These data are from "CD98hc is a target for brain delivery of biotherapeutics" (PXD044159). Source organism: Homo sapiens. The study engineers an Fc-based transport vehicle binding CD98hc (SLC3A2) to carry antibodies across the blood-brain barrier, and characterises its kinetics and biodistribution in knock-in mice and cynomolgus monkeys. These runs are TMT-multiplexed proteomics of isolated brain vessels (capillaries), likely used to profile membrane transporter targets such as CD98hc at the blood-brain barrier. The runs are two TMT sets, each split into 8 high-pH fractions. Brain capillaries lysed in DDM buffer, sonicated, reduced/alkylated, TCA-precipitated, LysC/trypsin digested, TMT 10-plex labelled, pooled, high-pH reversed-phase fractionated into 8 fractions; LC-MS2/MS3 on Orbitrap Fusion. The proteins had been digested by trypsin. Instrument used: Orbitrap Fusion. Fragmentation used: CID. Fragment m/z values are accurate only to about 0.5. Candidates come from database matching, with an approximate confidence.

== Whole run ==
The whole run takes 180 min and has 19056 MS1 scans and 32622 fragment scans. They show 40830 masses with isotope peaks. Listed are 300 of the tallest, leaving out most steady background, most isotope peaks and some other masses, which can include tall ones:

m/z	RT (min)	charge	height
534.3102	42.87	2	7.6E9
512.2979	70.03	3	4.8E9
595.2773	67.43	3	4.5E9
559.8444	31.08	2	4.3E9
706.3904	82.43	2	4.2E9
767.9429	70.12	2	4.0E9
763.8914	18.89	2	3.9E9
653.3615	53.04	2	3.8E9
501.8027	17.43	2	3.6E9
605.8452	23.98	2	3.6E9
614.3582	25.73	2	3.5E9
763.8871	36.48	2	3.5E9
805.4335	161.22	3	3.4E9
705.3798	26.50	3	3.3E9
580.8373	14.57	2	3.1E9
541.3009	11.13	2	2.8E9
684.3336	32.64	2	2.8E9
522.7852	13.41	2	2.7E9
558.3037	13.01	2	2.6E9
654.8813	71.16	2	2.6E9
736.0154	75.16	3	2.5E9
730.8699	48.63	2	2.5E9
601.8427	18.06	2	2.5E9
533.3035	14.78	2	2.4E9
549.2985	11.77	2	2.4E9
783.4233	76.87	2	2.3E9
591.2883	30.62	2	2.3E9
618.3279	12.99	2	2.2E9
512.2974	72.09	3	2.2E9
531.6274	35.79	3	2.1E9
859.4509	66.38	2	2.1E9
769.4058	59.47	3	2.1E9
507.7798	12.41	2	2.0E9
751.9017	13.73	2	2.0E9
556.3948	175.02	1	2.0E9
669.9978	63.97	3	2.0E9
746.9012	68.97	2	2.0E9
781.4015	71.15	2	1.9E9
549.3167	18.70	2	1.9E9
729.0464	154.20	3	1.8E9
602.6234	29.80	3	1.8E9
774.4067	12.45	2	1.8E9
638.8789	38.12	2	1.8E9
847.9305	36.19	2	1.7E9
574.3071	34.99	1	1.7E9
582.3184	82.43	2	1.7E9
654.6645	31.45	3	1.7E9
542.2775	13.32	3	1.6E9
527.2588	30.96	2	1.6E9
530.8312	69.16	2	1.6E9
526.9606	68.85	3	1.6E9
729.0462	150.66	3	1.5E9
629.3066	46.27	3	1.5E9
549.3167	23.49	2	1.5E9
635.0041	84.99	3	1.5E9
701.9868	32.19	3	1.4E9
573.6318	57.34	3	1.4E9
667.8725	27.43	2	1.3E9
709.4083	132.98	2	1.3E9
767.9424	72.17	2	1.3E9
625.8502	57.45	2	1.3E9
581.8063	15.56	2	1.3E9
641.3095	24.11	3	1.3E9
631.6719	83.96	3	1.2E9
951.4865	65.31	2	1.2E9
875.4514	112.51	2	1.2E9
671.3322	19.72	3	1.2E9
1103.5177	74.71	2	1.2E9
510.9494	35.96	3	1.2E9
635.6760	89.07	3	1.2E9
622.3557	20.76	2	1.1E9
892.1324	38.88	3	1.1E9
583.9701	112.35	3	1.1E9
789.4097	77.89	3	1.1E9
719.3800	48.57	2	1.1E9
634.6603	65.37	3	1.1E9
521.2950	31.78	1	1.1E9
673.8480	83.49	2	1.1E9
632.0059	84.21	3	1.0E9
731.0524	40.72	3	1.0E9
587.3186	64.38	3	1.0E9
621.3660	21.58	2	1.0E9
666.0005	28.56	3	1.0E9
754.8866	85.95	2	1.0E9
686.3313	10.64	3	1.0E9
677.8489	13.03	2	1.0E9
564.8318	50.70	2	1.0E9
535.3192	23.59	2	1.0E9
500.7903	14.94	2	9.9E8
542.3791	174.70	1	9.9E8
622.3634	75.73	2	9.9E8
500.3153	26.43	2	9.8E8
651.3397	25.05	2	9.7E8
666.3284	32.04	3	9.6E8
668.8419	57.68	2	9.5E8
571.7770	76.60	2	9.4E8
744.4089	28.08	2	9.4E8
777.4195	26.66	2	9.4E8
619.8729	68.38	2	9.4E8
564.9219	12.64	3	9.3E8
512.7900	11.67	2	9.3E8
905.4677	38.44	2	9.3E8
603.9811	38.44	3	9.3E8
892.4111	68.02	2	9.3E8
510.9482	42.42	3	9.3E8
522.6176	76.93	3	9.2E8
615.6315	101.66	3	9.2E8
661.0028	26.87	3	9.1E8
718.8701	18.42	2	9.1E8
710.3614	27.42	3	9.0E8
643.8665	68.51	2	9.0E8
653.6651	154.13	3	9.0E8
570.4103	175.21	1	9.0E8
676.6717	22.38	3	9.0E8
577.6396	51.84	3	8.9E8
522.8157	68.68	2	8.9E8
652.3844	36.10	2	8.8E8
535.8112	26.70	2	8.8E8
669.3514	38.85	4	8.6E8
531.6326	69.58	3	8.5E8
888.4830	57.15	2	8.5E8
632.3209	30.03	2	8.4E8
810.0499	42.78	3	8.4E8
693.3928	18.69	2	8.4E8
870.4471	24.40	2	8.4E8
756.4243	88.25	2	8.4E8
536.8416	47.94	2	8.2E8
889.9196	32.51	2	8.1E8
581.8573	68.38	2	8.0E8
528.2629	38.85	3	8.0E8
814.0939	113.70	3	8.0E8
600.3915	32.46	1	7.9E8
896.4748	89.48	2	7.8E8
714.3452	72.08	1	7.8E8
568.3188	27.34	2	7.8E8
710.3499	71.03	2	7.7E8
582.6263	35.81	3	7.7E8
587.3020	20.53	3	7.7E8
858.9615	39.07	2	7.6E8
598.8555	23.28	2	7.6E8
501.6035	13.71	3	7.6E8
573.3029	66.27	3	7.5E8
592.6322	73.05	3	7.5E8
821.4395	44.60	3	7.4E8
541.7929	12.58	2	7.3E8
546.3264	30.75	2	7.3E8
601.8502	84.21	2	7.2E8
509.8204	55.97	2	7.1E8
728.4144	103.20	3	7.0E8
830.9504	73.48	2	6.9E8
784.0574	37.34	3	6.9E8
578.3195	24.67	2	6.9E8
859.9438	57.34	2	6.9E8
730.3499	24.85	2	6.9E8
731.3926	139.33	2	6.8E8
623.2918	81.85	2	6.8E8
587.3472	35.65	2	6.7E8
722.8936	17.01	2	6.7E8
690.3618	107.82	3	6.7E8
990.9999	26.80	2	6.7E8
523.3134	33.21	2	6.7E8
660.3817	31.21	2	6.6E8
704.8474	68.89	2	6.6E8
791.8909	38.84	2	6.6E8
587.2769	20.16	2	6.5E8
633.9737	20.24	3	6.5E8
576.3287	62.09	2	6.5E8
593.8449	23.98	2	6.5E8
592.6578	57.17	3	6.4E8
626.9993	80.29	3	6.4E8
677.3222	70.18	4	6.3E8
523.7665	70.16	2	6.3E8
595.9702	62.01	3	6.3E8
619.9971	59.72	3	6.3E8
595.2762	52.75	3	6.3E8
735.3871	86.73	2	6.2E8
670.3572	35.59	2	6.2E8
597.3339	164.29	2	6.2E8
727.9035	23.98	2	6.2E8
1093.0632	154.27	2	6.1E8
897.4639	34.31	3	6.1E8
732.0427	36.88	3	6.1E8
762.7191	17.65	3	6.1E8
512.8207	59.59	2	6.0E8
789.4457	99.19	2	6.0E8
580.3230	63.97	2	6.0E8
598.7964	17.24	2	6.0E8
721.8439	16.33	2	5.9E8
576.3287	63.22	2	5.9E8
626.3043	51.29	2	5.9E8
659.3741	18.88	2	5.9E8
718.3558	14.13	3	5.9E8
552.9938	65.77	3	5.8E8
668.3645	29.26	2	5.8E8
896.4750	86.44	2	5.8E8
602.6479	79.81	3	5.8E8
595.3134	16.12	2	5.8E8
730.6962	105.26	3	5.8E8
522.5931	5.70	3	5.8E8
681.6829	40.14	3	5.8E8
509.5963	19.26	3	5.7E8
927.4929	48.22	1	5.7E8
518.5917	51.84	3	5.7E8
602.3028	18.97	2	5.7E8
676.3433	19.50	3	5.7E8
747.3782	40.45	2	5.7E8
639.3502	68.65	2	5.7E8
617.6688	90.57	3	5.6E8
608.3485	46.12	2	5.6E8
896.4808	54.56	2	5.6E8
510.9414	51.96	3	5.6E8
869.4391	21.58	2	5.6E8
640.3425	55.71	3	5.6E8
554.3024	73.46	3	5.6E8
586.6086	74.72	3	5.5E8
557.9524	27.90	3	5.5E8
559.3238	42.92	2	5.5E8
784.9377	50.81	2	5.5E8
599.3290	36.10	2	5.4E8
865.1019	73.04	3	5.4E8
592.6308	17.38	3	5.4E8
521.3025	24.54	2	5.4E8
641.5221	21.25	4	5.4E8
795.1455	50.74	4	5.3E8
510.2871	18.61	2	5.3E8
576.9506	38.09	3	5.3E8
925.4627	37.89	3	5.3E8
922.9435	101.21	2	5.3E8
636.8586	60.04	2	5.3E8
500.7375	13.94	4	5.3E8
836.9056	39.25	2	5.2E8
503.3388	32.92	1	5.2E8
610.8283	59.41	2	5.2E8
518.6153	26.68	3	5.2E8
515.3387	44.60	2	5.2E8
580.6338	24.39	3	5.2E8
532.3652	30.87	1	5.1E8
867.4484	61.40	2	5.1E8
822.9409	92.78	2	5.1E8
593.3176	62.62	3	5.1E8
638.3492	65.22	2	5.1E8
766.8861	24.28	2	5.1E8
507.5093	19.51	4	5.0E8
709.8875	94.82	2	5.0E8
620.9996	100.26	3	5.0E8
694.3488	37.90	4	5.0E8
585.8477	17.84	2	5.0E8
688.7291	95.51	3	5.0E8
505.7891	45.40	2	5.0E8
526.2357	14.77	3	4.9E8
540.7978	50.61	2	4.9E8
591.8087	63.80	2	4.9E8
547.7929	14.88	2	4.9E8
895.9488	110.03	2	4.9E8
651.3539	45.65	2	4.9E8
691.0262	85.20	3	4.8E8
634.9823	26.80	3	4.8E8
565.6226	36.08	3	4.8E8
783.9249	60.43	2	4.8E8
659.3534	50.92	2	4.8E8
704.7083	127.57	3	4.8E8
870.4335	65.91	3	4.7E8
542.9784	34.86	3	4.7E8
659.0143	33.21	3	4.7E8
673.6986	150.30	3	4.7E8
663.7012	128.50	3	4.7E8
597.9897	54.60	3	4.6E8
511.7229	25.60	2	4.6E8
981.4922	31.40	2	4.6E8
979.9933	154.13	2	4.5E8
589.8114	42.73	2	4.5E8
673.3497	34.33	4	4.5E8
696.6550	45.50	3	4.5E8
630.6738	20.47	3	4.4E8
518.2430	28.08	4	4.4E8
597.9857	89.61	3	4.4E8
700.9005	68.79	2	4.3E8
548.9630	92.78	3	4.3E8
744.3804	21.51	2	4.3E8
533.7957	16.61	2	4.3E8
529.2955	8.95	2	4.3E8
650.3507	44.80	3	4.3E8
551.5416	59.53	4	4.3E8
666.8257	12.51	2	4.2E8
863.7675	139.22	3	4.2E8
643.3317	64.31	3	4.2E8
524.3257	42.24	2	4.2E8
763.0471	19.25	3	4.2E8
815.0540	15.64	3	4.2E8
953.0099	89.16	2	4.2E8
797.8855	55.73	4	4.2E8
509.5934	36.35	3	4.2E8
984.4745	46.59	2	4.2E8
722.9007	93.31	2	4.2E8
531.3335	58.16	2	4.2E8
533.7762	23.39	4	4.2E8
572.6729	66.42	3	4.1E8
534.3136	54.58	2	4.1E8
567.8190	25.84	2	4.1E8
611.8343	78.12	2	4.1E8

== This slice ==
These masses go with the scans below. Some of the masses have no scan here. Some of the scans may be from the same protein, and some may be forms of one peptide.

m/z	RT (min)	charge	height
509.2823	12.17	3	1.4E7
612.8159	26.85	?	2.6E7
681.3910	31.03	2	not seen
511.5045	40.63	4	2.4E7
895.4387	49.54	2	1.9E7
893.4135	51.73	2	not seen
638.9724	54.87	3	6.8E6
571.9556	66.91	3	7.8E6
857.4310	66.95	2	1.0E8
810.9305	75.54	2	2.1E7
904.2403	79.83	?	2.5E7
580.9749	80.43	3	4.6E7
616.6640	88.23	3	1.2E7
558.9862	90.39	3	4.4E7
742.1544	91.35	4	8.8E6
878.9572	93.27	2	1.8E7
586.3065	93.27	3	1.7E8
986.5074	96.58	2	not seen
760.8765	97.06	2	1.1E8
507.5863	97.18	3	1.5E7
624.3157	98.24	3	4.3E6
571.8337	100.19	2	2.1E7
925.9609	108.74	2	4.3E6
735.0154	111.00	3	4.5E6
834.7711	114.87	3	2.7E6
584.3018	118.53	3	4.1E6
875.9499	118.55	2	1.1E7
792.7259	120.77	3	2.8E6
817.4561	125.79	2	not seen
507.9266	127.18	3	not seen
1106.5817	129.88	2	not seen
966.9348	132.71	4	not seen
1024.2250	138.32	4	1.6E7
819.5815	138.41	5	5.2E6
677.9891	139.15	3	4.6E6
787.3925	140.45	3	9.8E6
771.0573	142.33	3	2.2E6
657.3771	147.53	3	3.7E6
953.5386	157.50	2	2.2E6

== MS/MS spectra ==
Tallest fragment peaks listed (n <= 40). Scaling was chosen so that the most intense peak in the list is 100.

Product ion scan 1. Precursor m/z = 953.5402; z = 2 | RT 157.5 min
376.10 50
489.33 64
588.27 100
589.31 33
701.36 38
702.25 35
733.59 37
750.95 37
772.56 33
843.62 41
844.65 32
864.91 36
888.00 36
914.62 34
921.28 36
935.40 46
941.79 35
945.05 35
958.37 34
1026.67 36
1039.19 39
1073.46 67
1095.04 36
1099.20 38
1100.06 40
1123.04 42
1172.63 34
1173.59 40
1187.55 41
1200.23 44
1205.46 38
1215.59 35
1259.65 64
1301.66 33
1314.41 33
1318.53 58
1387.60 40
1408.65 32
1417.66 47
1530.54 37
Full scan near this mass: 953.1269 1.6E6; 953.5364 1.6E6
Top hit: YEILQSVDDAAIVIK(tmt), probability 99%
Protein: Interleukin enhancer-binding factor 3 (ILF3, Q12906)
Labelled peaks: y1 (376.10) | y2 (489.33) | y3 (588.27) | y3 isotope (589.31) | y4 (701.36) | y12++ (750.95) | y5 (772.56) | y6 (843.62) | y7 (958.37) | y8 (1073.46) | y9 (1172.63) | b11 (1205.46) | y10 (1259.65) | b12 (1318.53) | y11 (1387.60) | b13 (1417.66) | b14 (1530.54)

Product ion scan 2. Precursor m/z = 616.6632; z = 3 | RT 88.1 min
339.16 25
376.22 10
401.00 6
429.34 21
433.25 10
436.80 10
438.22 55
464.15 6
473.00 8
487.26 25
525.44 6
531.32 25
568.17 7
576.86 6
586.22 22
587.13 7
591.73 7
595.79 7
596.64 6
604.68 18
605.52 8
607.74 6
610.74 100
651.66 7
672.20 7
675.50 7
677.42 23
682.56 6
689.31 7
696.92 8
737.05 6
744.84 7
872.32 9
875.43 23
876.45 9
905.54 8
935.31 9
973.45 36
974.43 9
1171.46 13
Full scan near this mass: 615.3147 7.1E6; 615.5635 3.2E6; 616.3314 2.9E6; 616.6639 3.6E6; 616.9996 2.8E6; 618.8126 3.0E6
Top hit: (tmt)-DPTEEATPTPFGK(tmt), probability 99%
Protein: Rab3 GTPase-activating protein non-catalytic subunit (RAB3GAP2, Q9H2M9)
Labelled peaks: y4++ (339.16) | y1 (376.22) | y6-H2O++ (429.34) | y2 (433.25) | b6++ (436.80) | y6++ (438.22) | b7++ (487.26) | b9++ (586.22) | p-H2O+++ (610.74) | b4 (672.20) | y4 (677.42) | b12++ (737.05) | b6 (872.32) | y6 (875.43) | y6 isotope (876.45) | b7 (973.45) | b7 isotope (974.43) | b9 (1171.46)

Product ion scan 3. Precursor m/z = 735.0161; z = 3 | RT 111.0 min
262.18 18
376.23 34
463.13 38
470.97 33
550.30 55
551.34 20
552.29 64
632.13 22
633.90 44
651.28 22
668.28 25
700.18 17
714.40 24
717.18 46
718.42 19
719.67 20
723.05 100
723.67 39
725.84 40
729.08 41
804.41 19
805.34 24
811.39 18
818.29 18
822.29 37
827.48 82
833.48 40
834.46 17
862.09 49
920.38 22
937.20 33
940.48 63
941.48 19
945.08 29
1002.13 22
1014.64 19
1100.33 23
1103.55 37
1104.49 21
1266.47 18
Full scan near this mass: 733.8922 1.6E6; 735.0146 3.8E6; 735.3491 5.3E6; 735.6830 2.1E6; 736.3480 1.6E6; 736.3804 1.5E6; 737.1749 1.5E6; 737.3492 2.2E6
Top hit: (tmt)-LPEIEEYYDGNTSSNSR, probability 99%
Protein: ATP-dependent RNA helicase DDX50 (DDX50, Q9BQ39)
Labelled peaks: y2 (262.18) | y3 (376.23) | y4 (463.13) | y5 (550.30) | y11++ (632.13) | b8++ (633.90) | y6 (651.28) | b10++ (719.67) | p-H2O+++ (729.08) | y8-H2O (804.41) | y8-NH3 (805.34) | b5 (811.39) | y14++ or b12-H2O++ (818.29) | y8 (822.29) | b12++ (827.48) | b13-H2O++ (862.09) | y9-NH3 (920.38) | y9 (937.20) | b6 (940.48) | b6 isotope (941.48) | y10 (1100.33) | b7 (1103.55) | b7 isotope (1104.49) | b8 (1266.47)

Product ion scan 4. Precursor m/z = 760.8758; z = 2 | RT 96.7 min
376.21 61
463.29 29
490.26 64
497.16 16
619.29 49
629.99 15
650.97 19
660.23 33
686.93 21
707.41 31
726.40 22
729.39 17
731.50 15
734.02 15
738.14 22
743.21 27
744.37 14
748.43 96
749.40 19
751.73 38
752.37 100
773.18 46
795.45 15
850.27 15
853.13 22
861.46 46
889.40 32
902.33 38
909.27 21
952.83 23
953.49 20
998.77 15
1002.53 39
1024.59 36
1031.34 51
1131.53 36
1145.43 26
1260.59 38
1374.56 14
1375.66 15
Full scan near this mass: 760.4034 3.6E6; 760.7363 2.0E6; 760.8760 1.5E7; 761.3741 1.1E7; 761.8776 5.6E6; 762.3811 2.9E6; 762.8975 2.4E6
Top hit: GYFEYIEENK(tmt), probability 99%
Protein: Heterogeneous nuclear ribonucleoprotein U (HNRNPU, Q00839)
Labelled peaks: y1 (376.21) | y2 (490.26) | b4 (497.16) | y3 (619.29) | y8++ (650.97) | b5 (660.23) | y4 (748.43) | y4 isotope (749.40) | p-H2O++ (751.73) | b6 (773.18) | y5 (861.46) | b7 (902.33) | y6 (1024.59) | b8 (1031.34) | b9 (1145.43)

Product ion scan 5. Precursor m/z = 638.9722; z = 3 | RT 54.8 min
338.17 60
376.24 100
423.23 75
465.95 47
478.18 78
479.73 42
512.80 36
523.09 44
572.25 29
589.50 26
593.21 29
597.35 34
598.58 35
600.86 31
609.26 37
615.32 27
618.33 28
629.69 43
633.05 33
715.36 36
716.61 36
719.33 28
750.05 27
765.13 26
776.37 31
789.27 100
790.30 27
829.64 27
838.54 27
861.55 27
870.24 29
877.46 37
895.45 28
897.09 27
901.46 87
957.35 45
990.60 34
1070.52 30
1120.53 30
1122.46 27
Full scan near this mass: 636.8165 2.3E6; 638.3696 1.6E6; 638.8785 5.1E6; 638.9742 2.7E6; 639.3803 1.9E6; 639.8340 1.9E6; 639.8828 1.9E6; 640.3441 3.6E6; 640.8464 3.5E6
Top hit: (tmt)-SLYHDISGDTSGDYR, probability 99%
Protein: Annexin A11 (ANXA11, P50995)
Labelled peaks: y2 (338.17) | b5++ (423.23) | b7++ (523.09) | y11++ or b3 (593.21) | y5 (597.35) | b9++ (609.26) | p-H2O+++ (633.05) | b13++ (789.27) | y8 (870.24) | y9 (957.35) | y10 (1070.52)

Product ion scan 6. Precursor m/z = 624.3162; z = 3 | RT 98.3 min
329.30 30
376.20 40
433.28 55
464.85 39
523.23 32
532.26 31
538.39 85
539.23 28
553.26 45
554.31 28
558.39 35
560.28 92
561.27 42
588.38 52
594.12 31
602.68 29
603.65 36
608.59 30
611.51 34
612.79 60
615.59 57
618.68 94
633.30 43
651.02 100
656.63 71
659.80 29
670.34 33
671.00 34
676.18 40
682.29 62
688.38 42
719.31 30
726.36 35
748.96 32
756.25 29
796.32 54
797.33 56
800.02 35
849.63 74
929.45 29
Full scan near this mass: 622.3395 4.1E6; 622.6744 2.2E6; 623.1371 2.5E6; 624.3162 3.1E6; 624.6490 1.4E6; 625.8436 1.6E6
Top hit: (tmt)-SSGVPVDGFYTEEVR, probability 90%
Protein: Cancer-related nucleoside-triphosphatase (NTPCR, Q9BSD7)
Labelled peaks: a2 (376.20) | a3 (433.28) | b8++ (464.85) | y4 (532.26) | b9++ (538.39) | y9++ (558.39) | b4 (560.28) | b4 isotope (561.27) | p-H2O+++ (618.68) | y5 (633.30) | y11++ (656.63) | b11++ (670.34) | b6 (756.25) | y6 (796.32)

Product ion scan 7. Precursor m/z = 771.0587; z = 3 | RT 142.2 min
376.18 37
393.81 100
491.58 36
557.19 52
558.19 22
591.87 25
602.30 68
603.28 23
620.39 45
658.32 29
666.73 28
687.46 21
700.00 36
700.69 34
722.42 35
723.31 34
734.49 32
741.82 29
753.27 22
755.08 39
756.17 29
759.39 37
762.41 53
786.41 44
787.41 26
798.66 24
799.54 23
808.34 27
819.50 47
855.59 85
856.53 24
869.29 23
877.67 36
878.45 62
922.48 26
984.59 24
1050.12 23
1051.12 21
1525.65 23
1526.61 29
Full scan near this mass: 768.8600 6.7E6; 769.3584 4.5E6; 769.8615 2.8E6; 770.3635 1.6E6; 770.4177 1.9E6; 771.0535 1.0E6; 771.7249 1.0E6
Top hit: EGWDPAVLASEGLEAPPSEK(tmt), probability 80%
Protein: Nestin (NES, P48681), if the peptide is right
Labelled peaks: y1 (376.18) | y5++ (393.81) | y12++ (722.42) | b7 (755.08) | y5 (786.41) | y5 isotope (787.41) | b15 (1525.65)

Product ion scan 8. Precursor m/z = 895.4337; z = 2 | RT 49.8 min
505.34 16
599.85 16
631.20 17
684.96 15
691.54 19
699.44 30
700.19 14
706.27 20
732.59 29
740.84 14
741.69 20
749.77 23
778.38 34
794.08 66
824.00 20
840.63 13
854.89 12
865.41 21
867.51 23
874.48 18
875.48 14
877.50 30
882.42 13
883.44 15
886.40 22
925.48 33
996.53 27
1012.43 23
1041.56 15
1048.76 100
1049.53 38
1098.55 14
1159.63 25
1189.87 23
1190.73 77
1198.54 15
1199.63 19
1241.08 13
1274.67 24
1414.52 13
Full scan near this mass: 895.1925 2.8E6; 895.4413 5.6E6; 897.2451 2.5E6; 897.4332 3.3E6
Top hit: YQSHDYAFSSVEK(tmt), probability 99%
Protein: Prenylcysteine oxidase 1 (PCYOX1, Q9UHG3)
Labelled peaks: y2 (505.34) | b5 (631.20) | y4 (691.54) | y10++ (706.27) | y11++ (749.77) | y5 (778.38) | b7 (865.41) | p-H2O++ (886.40) | y6 (925.48) | y7 (996.53) | b8 (1012.43) | y8 (1159.63) | y9 (1274.67) | b12 (1414.52)

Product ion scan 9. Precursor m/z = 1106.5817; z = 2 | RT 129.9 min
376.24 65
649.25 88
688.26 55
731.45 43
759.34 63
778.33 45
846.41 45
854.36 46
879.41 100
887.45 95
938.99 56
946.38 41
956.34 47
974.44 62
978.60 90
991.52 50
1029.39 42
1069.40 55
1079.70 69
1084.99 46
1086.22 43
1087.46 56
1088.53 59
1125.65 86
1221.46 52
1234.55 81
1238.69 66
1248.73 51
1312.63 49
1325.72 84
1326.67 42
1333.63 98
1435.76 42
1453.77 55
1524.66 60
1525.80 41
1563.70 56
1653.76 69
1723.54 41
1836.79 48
Top hit: (tmt)-AEEEAQSLFVTEC(cam)IK(tmt), probability 99%
Protein: Isoform 4 of Dedicator of cytokinesis protein 9 (DOCK9, Q9BZ29-4) (or a close relative)
Labelled peaks: y1 (376.24) | y3 (649.25) | b4 (688.26) | b5 (759.34) | y4 (778.33) | y5 (879.41) | b6 (887.45) | y14++ or b7-H2O (956.34) | b7 (974.44) | y6 (978.60) | b8 (1087.46) | y7 (1125.65) | b9 (1234.55) | y8 (1238.69) | y9 (1325.72) | y9 isotope (1326.67) | b10 (1333.63) | y10 (1453.77) | y11 (1524.66) | y11 isotope (1525.80) | b12 (1563.70) | y12 (1653.76) | b14 (1836.79)

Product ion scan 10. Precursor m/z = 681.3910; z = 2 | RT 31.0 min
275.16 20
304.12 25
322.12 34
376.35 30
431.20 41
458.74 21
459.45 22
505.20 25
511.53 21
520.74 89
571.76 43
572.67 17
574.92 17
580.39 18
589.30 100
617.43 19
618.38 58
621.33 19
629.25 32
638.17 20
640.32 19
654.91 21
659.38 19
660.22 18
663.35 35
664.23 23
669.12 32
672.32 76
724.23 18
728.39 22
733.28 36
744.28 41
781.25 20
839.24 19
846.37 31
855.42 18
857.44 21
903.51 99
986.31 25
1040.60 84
Top hit: ALHHGIDLEK(tmt), probability 99%
Protein: Aspartate--tRNA ligase, cytoplasmic (DARS1, P14868)
Labelled peaks: b3-H2O (304.12) | b3 (322.12) | y1 (376.35) | a4 (431.20) | y2 (505.20) | y7++ (520.74) | y8-H2O++ (580.39) | y8++ (589.30) | y3 (618.38) | b6 (629.25) | p-H2O++ (672.32) | y4 (733.28) | b7 (744.28) | b8-H2O (839.24) | y5 (846.37) | b8 (857.44) | y6 (903.51) | b9 (986.31) | y7 (1040.60)

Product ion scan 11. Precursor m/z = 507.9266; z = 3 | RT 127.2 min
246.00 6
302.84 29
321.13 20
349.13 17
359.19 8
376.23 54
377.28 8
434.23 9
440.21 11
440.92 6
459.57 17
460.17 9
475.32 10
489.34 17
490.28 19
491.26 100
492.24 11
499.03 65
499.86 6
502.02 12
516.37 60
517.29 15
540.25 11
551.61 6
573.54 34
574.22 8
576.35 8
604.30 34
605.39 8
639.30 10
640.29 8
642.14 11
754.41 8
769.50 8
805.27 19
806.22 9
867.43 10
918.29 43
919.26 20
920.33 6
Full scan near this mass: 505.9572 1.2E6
Top hit: YDTDFYILDK(tmt), probability 99%
Protein: Aspartate--tRNA ligase, cytoplasmic (DARS1, P14868)
Labelled peaks: y2++ (246.00) | y3++ (302.84) | y1 (376.23) | y1 isotope (377.28) | y5++ (440.92) | b7++ (459.57) | y2 (491.26) | y2 isotope (492.24) | p-H2O+++ (502.02) | b8++ (516.37) | b9++ (573.54) | y3 (604.30) | y3 isotope (605.39) | b5 (642.14) | b6 (805.27) | b6 isotope (806.22) | b7 (918.29) | b7 isotope (919.26)

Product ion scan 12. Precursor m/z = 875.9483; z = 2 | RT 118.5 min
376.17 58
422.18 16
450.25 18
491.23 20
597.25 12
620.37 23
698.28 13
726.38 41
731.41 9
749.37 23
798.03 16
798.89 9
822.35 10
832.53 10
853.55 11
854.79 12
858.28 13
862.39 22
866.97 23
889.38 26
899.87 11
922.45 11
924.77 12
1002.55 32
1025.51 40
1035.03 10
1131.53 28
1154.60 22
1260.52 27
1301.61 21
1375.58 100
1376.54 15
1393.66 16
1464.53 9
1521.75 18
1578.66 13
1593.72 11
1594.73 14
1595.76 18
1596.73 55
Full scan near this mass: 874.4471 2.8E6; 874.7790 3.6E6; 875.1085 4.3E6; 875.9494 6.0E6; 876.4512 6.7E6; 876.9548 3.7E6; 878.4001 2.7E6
Top hit: (tmt)-GYFEYIEEN(deam)K(tmt), probability 99%
Protein: Heterogeneous nuclear ribonucleoprotein U (HNRNPU, Q00839)
Labelled peaks: y1 (376.17) | a2 (422.18) | b2 (450.25) | y2 (491.23) | b3 (597.25) | y3 (620.37) | a4 (698.28) | b4 (726.38) | y4-H2O (731.41) | y4 (749.37) | y5 (862.39) | p-H2O++ (866.97) | b5 (889.38) | b6 (1002.55) | y6 (1025.51) | b7 (1131.53) | y7 (1154.60) | b8 (1260.52) | y8 (1301.61) | b9 (1375.58) | b9 isotope (1376.54)

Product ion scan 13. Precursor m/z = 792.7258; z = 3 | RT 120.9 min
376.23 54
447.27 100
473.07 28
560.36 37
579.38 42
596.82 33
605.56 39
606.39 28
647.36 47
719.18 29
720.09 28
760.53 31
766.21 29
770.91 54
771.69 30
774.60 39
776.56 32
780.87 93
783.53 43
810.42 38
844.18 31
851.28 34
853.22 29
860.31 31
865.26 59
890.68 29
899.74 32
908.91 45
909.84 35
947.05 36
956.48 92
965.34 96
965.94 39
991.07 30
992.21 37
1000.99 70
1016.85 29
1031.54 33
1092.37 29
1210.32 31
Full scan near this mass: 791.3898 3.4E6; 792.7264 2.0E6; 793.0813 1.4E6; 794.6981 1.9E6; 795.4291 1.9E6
Top hit: EHENDPEM(ox)LVDLQYSLAK(tmt), probability 90%; or EHENDP(ox)EMLVDLQYSLAK(tmt), probability 10%
The doubt is over which residue is modified.
Protein: Isoform 4 of Dedicator of cytokinesis protein 9 (DOCK9, Q9BZ29-4) (or a close relative)
Labelled peaks under the best match: y1 (376.23) | y2 (447.27) | y3 (560.36) | y4 (647.36) | y5 (810.42) | b7 (851.28) | b14++ (865.26) | b15++ (908.91) | b16++ (965.34) | y15++ (991.07) | b17++ (1000.99)

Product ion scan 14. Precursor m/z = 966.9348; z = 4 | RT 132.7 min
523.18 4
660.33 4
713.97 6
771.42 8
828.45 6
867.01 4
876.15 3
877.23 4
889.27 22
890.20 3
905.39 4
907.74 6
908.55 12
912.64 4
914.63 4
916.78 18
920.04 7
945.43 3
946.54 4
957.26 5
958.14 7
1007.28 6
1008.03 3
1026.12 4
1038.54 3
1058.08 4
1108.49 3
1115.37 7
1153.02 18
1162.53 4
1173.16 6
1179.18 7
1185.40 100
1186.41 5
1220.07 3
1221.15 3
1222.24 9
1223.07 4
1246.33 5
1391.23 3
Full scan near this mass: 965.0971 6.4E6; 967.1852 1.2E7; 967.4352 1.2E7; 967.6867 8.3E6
Top hit: SPQPPVEEEDEHFDDTVVC(cam)LDTYNC(cam)DLHFK(tmt), probability 90%
Protein: Heterogeneous nuclear ribonucleoprotein U (HNRNPU, Q00839)
Labelled peaks: y3 (660.33) | y9++ (713.97) | y10++ (771.42) | b18++ (1026.12) | b10 (1108.49) | b21++ (1220.07) | y18++ (1246.33)

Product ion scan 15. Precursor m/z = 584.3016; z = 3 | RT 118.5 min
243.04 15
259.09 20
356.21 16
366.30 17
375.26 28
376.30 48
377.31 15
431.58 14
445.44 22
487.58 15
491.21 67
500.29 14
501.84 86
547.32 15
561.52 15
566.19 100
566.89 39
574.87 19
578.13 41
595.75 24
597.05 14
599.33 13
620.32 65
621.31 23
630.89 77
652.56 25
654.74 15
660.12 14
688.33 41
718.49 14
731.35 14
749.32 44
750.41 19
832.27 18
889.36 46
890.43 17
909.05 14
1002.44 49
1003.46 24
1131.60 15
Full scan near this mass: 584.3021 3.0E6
The same neutral mass as scan 12, at another charge and at about the same time. Shared peaks include that scan's b5, b6, b7, y1, y2, y3 and y4.
Top hit: (tmt)-GYFEYIEEN(deam)K(tmt), probability 99%
Protein: Heterogeneous nuclear ribonucleoprotein U (HNRNPU, Q00839)
Labelled peaks: a1 (259.09) | y4++ (375.26) | y1 (376.30) | y1 isotope (377.31) | y5++ (431.58) | b5++ (445.44) | y2 (491.21) | b6++ (501.84) | b7++ (566.19) | y3 (620.32) | y3 isotope (621.31) | b8++ (630.89) | b9++ (688.33) | y4-H2O (731.35) | y4 (749.32) | y4 isotope (750.41) | b5 (889.36) | b5 isotope (890.43) | b6 (1002.44) | b6 isotope (1003.46) | b7 (1131.60)

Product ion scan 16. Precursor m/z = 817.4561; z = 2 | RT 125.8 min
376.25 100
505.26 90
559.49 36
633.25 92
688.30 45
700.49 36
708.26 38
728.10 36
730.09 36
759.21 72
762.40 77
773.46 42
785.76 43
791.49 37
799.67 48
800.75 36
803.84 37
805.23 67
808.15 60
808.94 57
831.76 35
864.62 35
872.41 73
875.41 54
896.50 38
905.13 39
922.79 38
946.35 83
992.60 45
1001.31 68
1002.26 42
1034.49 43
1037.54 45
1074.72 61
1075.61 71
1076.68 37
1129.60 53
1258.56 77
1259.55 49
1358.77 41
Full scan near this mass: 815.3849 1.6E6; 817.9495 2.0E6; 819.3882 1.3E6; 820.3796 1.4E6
Top hit: FQLAVEALEQEK(tmt), probability 99%
Protein: Nestin (NES, P48681)
Labelled peaks: y1 (376.25) | y2 (505.26) | y3 (633.25) | b6 (688.30) | y4 (762.40) | p-H2O++ (808.15) | b8 (872.41) | y5 (875.41) | y6 (946.35) | y7 (1075.61) | y7 isotope (1076.68) | b10 (1129.60) | b11 (1258.56) | b11 isotope (1259.55) | y10 (1358.77)

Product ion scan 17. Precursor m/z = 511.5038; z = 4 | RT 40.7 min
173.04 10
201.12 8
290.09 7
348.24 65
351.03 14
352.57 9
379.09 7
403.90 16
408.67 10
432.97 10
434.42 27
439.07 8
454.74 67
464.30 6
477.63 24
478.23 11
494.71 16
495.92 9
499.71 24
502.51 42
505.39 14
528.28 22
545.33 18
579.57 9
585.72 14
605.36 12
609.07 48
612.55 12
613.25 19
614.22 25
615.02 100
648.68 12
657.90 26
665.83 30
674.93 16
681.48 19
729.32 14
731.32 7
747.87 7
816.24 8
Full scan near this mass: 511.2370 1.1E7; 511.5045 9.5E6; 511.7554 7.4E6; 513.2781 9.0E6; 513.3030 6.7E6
Top hit: SLYHDISGDTSGDYRK(tmt), probability 99%
Protein: Annexin A11 (ANXA11, P50995)
Labelled peaks: a2 (173.04) | b2 (201.12) | y3++ (348.24) | b7++ (408.67) | y5++ (434.42) | y10+++ (439.07) | b9++ (494.71) | y7++ (528.28) | b10++ (545.33) | y8++ (585.72) | y9++ (614.22) | y10++ (657.90) | b13-H2O++ (665.83) | b13++ (674.93) | b6 (729.32) | b7 (816.24)

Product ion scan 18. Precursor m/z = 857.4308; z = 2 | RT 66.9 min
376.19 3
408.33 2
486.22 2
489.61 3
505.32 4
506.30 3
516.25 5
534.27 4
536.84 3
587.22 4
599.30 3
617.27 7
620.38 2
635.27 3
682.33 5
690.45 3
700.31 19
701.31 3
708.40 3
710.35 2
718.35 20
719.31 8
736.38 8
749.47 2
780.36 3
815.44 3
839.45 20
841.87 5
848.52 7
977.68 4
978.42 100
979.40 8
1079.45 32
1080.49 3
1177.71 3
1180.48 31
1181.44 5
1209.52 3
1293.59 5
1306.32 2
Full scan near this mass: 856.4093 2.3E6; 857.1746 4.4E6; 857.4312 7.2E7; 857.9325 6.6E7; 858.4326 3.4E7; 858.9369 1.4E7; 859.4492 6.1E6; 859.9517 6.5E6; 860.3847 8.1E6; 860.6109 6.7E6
Top hit: YLGSLTTPTC(cam)DEK(tmt), probability 99%
Protein: Carbonic anhydrase 4 (CA4, P22748)
Labelled peaks: y1 (376.19) | y6++ (489.61) | y2 (505.32) | b5-H2O (516.25) | b5 (534.27) | b6-H2O (617.27) | y3 (620.38) | b6 (635.27) | a7 (708.40) | b7-H2O (718.35) | b7 (736.38) | y4 (780.36) | b8-H2O (815.44) | p-H2O++ (848.52) | y6 (978.42) | y6 isotope (979.40) | y7 (1079.45) | y7 isotope (1080.49) | y8 (1180.48) | b11 (1209.52) | y9 (1293.59)

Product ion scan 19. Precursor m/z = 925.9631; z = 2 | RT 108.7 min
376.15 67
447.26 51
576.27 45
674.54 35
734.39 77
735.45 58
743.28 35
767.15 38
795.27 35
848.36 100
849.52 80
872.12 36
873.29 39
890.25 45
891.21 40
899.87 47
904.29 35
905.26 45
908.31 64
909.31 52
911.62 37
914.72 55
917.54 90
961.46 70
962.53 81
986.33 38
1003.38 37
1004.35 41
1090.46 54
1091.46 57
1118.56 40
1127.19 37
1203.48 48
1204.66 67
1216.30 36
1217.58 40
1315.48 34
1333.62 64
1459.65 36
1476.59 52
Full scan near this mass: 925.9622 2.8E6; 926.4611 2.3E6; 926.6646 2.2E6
Top hit: MSGGWELELNGTEAK(tmt), probability 99%
Protein: Complement component 1 Q subcomponent-binding protein, mitochondrial (C1QBP, Q07021)
Labelled peaks: y1 (376.15) | y2 (447.26) | y3 (576.27) | y5 (734.39) | y6 (848.36) | b8 (890.25) | y7 (961.46) | b9 (1003.38) | y8 (1090.46) | y9 (1203.48)

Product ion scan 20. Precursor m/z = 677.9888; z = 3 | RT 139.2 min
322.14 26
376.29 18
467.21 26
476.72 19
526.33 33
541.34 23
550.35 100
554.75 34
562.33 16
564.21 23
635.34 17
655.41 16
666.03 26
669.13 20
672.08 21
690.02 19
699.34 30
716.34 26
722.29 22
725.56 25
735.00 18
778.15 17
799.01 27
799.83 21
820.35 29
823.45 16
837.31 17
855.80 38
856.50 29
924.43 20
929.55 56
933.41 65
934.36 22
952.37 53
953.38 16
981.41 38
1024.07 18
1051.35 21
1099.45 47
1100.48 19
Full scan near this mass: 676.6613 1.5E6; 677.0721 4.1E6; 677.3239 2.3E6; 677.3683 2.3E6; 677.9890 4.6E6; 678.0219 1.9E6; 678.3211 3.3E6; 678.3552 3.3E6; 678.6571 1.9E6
Top hit: (tmt)-MAFDEEVGSDSAELFR, probability 99%
Protein: Myotubularin-related protein 5 (SBF1, O95248)
Labelled peaks: y2 (322.14) | b7++ (526.33) | b8++ (554.75) | y4 (564.21) | y5 (635.34) | p-H2O+++ (672.08) | b11++ (699.34) | y6 (722.29) | b12++ (735.00) | y7-NH3 (820.35) | b5 (823.45) | y7 (837.31) | b14++ (855.80) | y8 (924.43) | b15++ (929.55) | b6 (952.37) | b6 isotope (953.38) | y9 (981.41) | b7 (1051.35)

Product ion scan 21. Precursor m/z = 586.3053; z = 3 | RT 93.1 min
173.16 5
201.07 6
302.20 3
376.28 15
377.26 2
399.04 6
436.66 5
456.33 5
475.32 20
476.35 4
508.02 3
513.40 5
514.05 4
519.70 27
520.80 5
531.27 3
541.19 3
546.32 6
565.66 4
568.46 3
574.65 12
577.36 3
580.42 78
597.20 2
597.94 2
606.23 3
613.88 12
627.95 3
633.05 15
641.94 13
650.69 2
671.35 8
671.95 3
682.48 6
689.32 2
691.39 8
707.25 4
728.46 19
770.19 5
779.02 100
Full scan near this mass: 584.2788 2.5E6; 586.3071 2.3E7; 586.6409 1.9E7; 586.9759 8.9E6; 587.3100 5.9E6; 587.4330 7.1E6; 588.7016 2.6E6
Top hit: SLTNDWEDHLAVK(tmt), probability 99%
Protein: Heat shock protein HSP 90-alpha (HSP90AA1, P07900) (or a close relative)
Labelled peaks: a2 (173.16) | b2 (201.07) | b3 (302.20) | y1 (376.28) | y1 isotope (377.26) | y6++ (456.33) | y2 (475.32) | y2 isotope (476.35) | y11+++ (519.70) | b5 (531.27) | y3 (546.32) | p-H2O+++ (580.42) | b10++ (606.23) | y8++ (613.88) | b11-H2O++ (633.05) | b11++ (641.94) | y9++ (671.35) | b12++ (691.39) | y10++ (728.46) | y11++ (779.02)

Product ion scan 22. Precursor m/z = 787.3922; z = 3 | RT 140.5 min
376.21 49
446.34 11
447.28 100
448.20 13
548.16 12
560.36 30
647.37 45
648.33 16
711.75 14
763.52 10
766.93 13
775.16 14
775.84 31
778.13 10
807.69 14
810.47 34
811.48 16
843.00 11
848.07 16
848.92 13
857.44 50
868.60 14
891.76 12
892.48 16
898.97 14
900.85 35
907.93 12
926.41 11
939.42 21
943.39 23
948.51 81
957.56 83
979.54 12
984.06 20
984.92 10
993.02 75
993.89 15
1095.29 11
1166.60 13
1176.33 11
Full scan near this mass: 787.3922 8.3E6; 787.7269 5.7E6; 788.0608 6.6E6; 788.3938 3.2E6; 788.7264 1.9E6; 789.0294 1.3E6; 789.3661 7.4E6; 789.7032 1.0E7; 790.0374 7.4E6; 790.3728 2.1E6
Against scan 13, this peptide measures about 16.00 Da lighter. The peaks in common include scan 13's y1, y2, y3, y4 and y5. Moved by the same mass, divided by the ion's charge: that scan's b14++ to 857.44, b15++ to 900.85, b16++ to 957.56, b17++ to 993.02.
Top hit: EHENDPEMLVDLQYSLAK(tmt), probability 99%
Protein: Isoform 4 of Dedicator of cytokinesis protein 9 (DOCK9, Q9BZ29-4) (or a close relative)
Labelled peaks: y1 (376.21) | y2 (447.28) | y2 isotope (448.20) | b9++ (548.16) | y3 (560.36) | y4 (647.37) | y4 isotope (648.33) | b12++ (711.75) | b13-H2O++ (766.93) | b13++ (775.84) | y5 (810.47) | y5 isotope (811.48) | b14++ (857.44) | y13++ (868.60) | b15++ (900.85) | y14++ (926.41) | b16-H2O++ (948.51) | b16++ (957.56) | b17-H2O++ (984.06) | b17++ (993.02) | b9 (1095.29) | y8 (1166.60)

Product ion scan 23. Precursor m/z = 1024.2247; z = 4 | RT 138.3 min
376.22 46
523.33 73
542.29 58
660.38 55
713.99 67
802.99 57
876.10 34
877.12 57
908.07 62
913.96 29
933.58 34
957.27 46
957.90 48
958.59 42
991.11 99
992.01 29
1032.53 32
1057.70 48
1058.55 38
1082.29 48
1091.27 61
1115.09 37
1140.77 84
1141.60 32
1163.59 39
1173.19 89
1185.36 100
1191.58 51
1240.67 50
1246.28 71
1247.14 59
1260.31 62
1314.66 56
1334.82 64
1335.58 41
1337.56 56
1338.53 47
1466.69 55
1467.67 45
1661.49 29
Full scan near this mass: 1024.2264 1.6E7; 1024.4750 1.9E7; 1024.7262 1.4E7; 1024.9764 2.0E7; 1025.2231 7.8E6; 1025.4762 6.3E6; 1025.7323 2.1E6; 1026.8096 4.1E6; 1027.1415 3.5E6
Relative to scan 14, this peptide measures about 229.16 Da heavier. The peaks in common include scan 14's y3, y9++ and y18++. Moved by the same mass, divided by the ion's charge: that scan's b10 to 1337.56, b18++ to 1140.77, b21++ to 1334.82.
Top hit: (tmt)-SPQPPVEEEDEHFDDTVVC(cam)LDTYNC(cam)DLHFK(tmt), probability 99%
Protein: Heterogeneous nuclear ribonucleoprotein U (HNRNPU, Q00839)
Labelled peaks: y1 (376.22) | y2 (523.33) | b3 (542.29) | y3 (660.38) | y9++ (713.99) | b13++ (876.10) | y19+++ (877.12) | y12++ (908.07) | y20-H2O+++ (913.96) | b14++ (933.58) | b15++ (991.11) | y15++ (1057.70) | b17++ (1091.27) | y16++ (1115.09) | b18++ (1140.77) | y18++ (1246.28) | y19++ (1314.66) | b21++ (1334.82) | b10 (1337.56) | b10 isotope (1338.53) | b11 or b23++ (1466.69) | b26++ (1661.49)

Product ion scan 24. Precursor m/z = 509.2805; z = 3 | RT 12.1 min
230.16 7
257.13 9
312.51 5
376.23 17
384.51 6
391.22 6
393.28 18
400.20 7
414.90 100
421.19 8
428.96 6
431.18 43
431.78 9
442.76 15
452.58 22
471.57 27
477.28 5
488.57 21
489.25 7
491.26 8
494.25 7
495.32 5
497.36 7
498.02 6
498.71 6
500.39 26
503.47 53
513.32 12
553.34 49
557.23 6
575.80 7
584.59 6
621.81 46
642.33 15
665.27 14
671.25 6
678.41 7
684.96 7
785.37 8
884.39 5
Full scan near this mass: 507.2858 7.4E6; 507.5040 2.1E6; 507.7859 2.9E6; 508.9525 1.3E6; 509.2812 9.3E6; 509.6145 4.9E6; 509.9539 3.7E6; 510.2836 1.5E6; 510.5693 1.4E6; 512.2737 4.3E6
Top hit: LGIHEDSQNRK(tmt), probability 99%
Protein: Heat shock protein HSP 90-alpha (HSP90AA1, P07900)
Labelled peaks: y1 (376.23) | a4 (393.28) | y8+++ (414.90) | b4 (421.19) | y5++ (431.18) | y9+++ (452.58) | y10+++ (471.57) | y6++ or b9-H2O++ (488.57) | b9++ (498.02) | p-H2O+++ (503.47) | y7++ (553.34) | b10++ (575.80) | y8++ (621.81) | b6 (665.27) | y9++ (678.41)

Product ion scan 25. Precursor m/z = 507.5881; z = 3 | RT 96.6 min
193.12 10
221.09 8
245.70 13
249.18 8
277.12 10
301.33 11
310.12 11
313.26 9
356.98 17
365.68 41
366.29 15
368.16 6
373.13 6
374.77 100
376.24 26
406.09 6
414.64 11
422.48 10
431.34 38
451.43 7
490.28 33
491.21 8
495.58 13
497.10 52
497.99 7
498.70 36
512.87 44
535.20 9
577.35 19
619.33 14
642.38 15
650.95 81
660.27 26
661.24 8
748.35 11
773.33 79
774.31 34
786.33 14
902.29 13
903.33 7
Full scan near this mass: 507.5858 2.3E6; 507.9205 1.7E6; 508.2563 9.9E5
The same neutral mass as scan 4, at another charge and at about the same time. Recurring here: that scan's b5, b6, b7, y1, y2, y3, y4 and y8++.
Top hit: GYFEYIEENK(tmt), probability 99%
Protein: Heterogeneous nuclear ribonucleoprotein U (HNRNPU, Q00839)
Labelled peaks: a2 (193.12) | b2 (221.09) | y2++ (245.70) | b4++ (249.18) | y3++ (310.12) | b3 (368.16) | y4++ (374.77) | y1 (376.24) | y5++ (431.34) | y2 (490.28) | y2 isotope (491.21) | b4 (497.10) | b4 isotope (497.99) | y6++ (512.87) | y7++ (577.35) | y3 (619.33) | y8++ (650.95) | b5 (660.27) | b5 isotope (661.24) | y4 (748.35) | b6 (773.33) | b6 isotope (774.31) | b7 (902.29) | b7 isotope (903.33)

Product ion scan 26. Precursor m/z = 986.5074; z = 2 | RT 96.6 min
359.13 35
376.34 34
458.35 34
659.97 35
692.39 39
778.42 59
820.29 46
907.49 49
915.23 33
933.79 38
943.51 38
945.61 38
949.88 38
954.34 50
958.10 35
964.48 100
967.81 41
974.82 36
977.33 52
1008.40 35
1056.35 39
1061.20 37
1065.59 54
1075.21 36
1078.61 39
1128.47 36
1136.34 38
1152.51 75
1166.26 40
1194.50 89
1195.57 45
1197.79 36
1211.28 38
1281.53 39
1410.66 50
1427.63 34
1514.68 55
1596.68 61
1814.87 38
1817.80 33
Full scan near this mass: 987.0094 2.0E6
Top hit: (tmt)-EVSFQSTGESEWK(tmt), probability 99%
Protein: Complement component 1 Q subcomponent-binding protein, mitochondrial (C1QBP, Q07021)
Labelled peaks: b1 (359.13) | y1 (376.34) | b2 (458.35) | b4 (692.39) | y4 (778.42) | b5 (820.29) | y5 or b6 (907.49) | y6 (964.48) | p-H2O++ (977.33) | b7 (1008.40) | y7 (1065.59) | y8 (1152.51) | b9 (1194.50) | b9 isotope (1195.57) | b10 (1281.53) | b11 (1410.66) | y10 (1427.63) | y11 (1514.68) | b12 (1596.68)

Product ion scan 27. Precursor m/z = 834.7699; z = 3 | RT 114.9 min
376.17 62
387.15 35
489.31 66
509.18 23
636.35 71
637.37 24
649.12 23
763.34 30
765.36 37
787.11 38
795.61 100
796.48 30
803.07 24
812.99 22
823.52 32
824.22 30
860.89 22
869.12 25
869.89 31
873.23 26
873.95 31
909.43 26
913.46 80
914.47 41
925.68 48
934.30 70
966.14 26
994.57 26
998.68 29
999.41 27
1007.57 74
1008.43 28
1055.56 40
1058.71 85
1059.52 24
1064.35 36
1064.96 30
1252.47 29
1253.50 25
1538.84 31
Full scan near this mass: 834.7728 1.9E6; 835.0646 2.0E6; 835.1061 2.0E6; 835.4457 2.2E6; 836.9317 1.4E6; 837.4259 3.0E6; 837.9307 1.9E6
Top hit: SLDQEIARPLENENQEFLK(tmt), probability 99%
Protein: Nestin (NES, P48681)
Labelled peaks: y1 (376.17) | y2 (489.31) | y3 (636.35) | y3 isotope (637.37) | y4 (765.36) | y11++ (795.61) | b15-NH3++ or b15-H2O++ (860.89) | b15++ (869.89) | y12++ (873.95) | y13++ (909.43) | b8 (913.46) | b8 isotope (914.47) | b16++ (934.30) | b17-H2O++ (998.68) | y6 or b17++ (1007.57) | b18++ (1064.35) | b11 (1252.47) | b11 isotope (1253.50)

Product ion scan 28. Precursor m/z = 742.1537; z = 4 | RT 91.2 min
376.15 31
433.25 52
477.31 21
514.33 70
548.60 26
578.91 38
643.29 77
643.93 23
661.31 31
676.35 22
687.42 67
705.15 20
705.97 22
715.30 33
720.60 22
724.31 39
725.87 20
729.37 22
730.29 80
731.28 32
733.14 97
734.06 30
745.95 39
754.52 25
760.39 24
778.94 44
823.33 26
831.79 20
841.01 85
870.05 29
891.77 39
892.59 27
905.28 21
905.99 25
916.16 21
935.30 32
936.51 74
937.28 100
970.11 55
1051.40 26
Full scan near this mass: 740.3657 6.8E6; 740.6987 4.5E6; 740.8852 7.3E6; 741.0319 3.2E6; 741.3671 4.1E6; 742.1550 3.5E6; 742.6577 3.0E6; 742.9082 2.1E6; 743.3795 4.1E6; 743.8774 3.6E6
Top hit: (tmt)-ENQEPLRSPEVGDEEALRPLTK(tmt), probability 99%
Protein: Nestin (NES, P48681)
Labelled peaks: y1 (376.15) | y2 (477.31) | y8++ (578.91) | y9++ (643.29) | y16+++ (676.35) | y4 (687.42) | y11-H2O++ (720.60) | y11++ (729.37) | b4 (730.29) | b4 isotope (731.28) | b18+++ (760.39) | y12++ (778.94) | y20+++ or b13-H2O++ (831.79) | b13++ (841.01) | y21+++ (870.05) | y14++ (891.77) | b14++ (905.28) | y15++ (935.30) | b15++ (970.11)

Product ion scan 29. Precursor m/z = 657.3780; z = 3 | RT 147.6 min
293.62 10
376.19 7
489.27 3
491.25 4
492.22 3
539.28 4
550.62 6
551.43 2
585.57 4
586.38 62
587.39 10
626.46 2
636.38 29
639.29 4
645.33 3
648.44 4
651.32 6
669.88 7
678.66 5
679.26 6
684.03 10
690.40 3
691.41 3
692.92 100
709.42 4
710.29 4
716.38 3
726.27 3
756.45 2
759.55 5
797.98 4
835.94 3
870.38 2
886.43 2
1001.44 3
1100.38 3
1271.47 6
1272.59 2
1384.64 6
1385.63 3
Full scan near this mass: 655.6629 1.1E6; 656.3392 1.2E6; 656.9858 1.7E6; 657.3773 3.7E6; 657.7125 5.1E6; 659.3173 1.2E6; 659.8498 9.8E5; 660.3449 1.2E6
Top hit: (tmt)-EGDEILDVNGIPIK(tmt), probability 90%
Labelled peaks: y3++ (293.62) | y1 (376.19) | y2 (489.27) | y3 (586.38) | y3 isotope (587.39) | b10++ (636.38) | b11-H2O++ (684.03) | b11++ (692.92) | y5 (756.45) | y6 (870.38) | b6 (886.43) | b7 (1001.44) | b8 (1100.38) | b10 (1271.47) | b10 isotope (1272.59) | b11 (1384.64) | b11 isotope (1385.63)

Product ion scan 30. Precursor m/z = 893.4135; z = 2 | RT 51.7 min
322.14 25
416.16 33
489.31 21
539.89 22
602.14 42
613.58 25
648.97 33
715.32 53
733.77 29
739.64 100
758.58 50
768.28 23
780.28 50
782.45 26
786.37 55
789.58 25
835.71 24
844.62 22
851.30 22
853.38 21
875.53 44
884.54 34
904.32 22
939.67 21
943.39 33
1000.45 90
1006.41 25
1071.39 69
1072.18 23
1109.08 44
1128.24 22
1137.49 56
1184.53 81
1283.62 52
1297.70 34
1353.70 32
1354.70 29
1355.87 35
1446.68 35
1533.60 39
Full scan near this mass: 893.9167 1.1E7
Top hit: unknown

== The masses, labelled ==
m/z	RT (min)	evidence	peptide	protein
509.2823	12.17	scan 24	LGIHEDSQNRK(tmt)	HSP90AA1
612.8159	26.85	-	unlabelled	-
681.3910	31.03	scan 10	ALHHGIDLEK(tmt)	DARS1
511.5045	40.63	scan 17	SLYHDISGDTSGDYRK(tmt)	ANXA11
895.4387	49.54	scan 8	YQSHDYAFSSVEK(tmt)	PCYOX1
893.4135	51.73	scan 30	unlabelled	-
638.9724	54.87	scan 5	(tmt)-SLYHDISGDTSGDYR	ANXA11
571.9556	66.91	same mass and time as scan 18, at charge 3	YLGSLTTPTC(cam)DEK(tmt)	CA4
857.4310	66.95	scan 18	YLGSLTTPTC(cam)DEK(tmt)	CA4
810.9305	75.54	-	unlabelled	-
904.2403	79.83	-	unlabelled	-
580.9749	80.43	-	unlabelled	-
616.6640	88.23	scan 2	(tmt)-DPTEEATPTPFGK(tmt)	RAB3GAP2
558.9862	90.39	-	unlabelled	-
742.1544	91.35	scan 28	(tmt)-ENQEPLRSPEVGDEEALRPLTK(tmt)	NES
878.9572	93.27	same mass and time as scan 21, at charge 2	SLTNDWEDHLAVK(tmt)	HSP90AA1 (or a close relative)
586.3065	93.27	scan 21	SLTNDWEDHLAVK(tmt)	HSP90AA1 (or a close relative)
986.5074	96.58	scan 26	(tmt)-EVSFQSTGESEWK(tmt)	C1QBP
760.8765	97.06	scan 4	GYFEYIEENK(tmt)	HNRNPU
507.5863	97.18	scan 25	GYFEYIEENK(tmt)	HNRNPU
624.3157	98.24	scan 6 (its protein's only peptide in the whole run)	(tmt)-SSGVPVDGFYTEEVR	NTPCR (rests on one peptide)
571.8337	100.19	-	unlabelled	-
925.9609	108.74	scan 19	MSGGWELELNGTEAK(tmt)	C1QBP
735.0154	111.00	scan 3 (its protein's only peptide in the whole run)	(tmt)-LPEIEEYYDGNTSSNSR	DDX50 (rests on one peptide)
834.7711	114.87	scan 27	SLDQEIARPLENENQEFLK(tmt)	NES
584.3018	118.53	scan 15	(tmt)-GYFEYIEEN(deam)K(tmt)	HNRNPU
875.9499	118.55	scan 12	(tmt)-GYFEYIEEN(deam)K(tmt)	HNRNPU
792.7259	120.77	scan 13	EHENDPEM(ox)LVDLQYSLAK(tmt) (site uncertain)	DOCK9 (or a close relative)
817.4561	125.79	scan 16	FQLAVEALEQEK(tmt)	NES
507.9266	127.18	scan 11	YDTDFYILDK(tmt)	DARS1
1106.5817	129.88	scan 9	(tmt)-AEEEAQSLFVTEC(cam)IK(tmt)	DOCK9 (or a close relative)
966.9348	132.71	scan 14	SPQPPVEEEDEHFDDTVVC(cam)LDTYNC(cam)DLHFK(tmt)	HNRNPU
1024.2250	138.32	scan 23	(tmt)-SPQPPVEEEDEHFDDTVVC(cam)LDTYNC(cam)DLHFK(tmt)	HNRNPU
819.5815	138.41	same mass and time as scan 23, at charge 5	(tmt)-SPQPPVEEEDEHFDDTVVC(cam)LDTYNC(cam)DLHFK(tmt)	HNRNPU
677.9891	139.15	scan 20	(tmt)-MAFDEEVGSDSAELFR	SBF1
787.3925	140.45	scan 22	EHENDPEMLVDLQYSLAK(tmt)	DOCK9 (or a close relative)
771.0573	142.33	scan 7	EGWDPAVLASEGLEAPPSEK(tmt) (uncertain)	NES, if the peptide is right
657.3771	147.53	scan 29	(tmt)-EGDEILDVNGIPIK(tmt)	-
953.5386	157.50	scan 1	YEILQSVDDAAIVIK(tmt)	ILF3

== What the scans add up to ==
- Scans 4, 12, 14, 15, 23 and 25: 2 peptides of Heterogeneous nuclear ribonucleoprotein U (HNRNPU, Q00839). These scans cover residues 256-265 and 271-300 of its 825 residues.
- Scans 5 and 17: 2 peptides of Annexin A11 (ANXA11, P50995). These scans cover residues 480-495 of its 505 residues.
- Scans 9, 13 and 22: 2 peptides of Isoform 4 of Dedicator of cytokinesis protein 9 (DOCK9, Q9BZ29-4). These scans cover residues 101-115 and 1588-1605 of its 2093 residues. Each could also come from a close relative.
- Scans 10 and 11: 2 peptides of Aspartate--tRNA ligase, cytoplasmic (DARS1, P14868). These scans cover residues 384-393 and 442-451 of its 501 residues.
- Scans 16, 27 and 28: 3 peptides of Nestin (NES, P48681). These scans cover residues 260-271, 673-694 and 790-808 of its 1621 residues. Scan 7 may belong here too.
- Scans 19 and 26: 2 peptides of Complement component 1 Q subcomponent-binding protein, mitochondrial (C1QBP, Q07021). These scans cover residues 105-119 and 208-220 of its 282 residues.
- Scans 21 and 24: 2 peptides of Heat shock protein HSP 90-alpha (HSP90AA1, P07900). These scans cover residues 315-327 and 447-457 of its 732 residues. 1 of the peptides could also come from a close relative.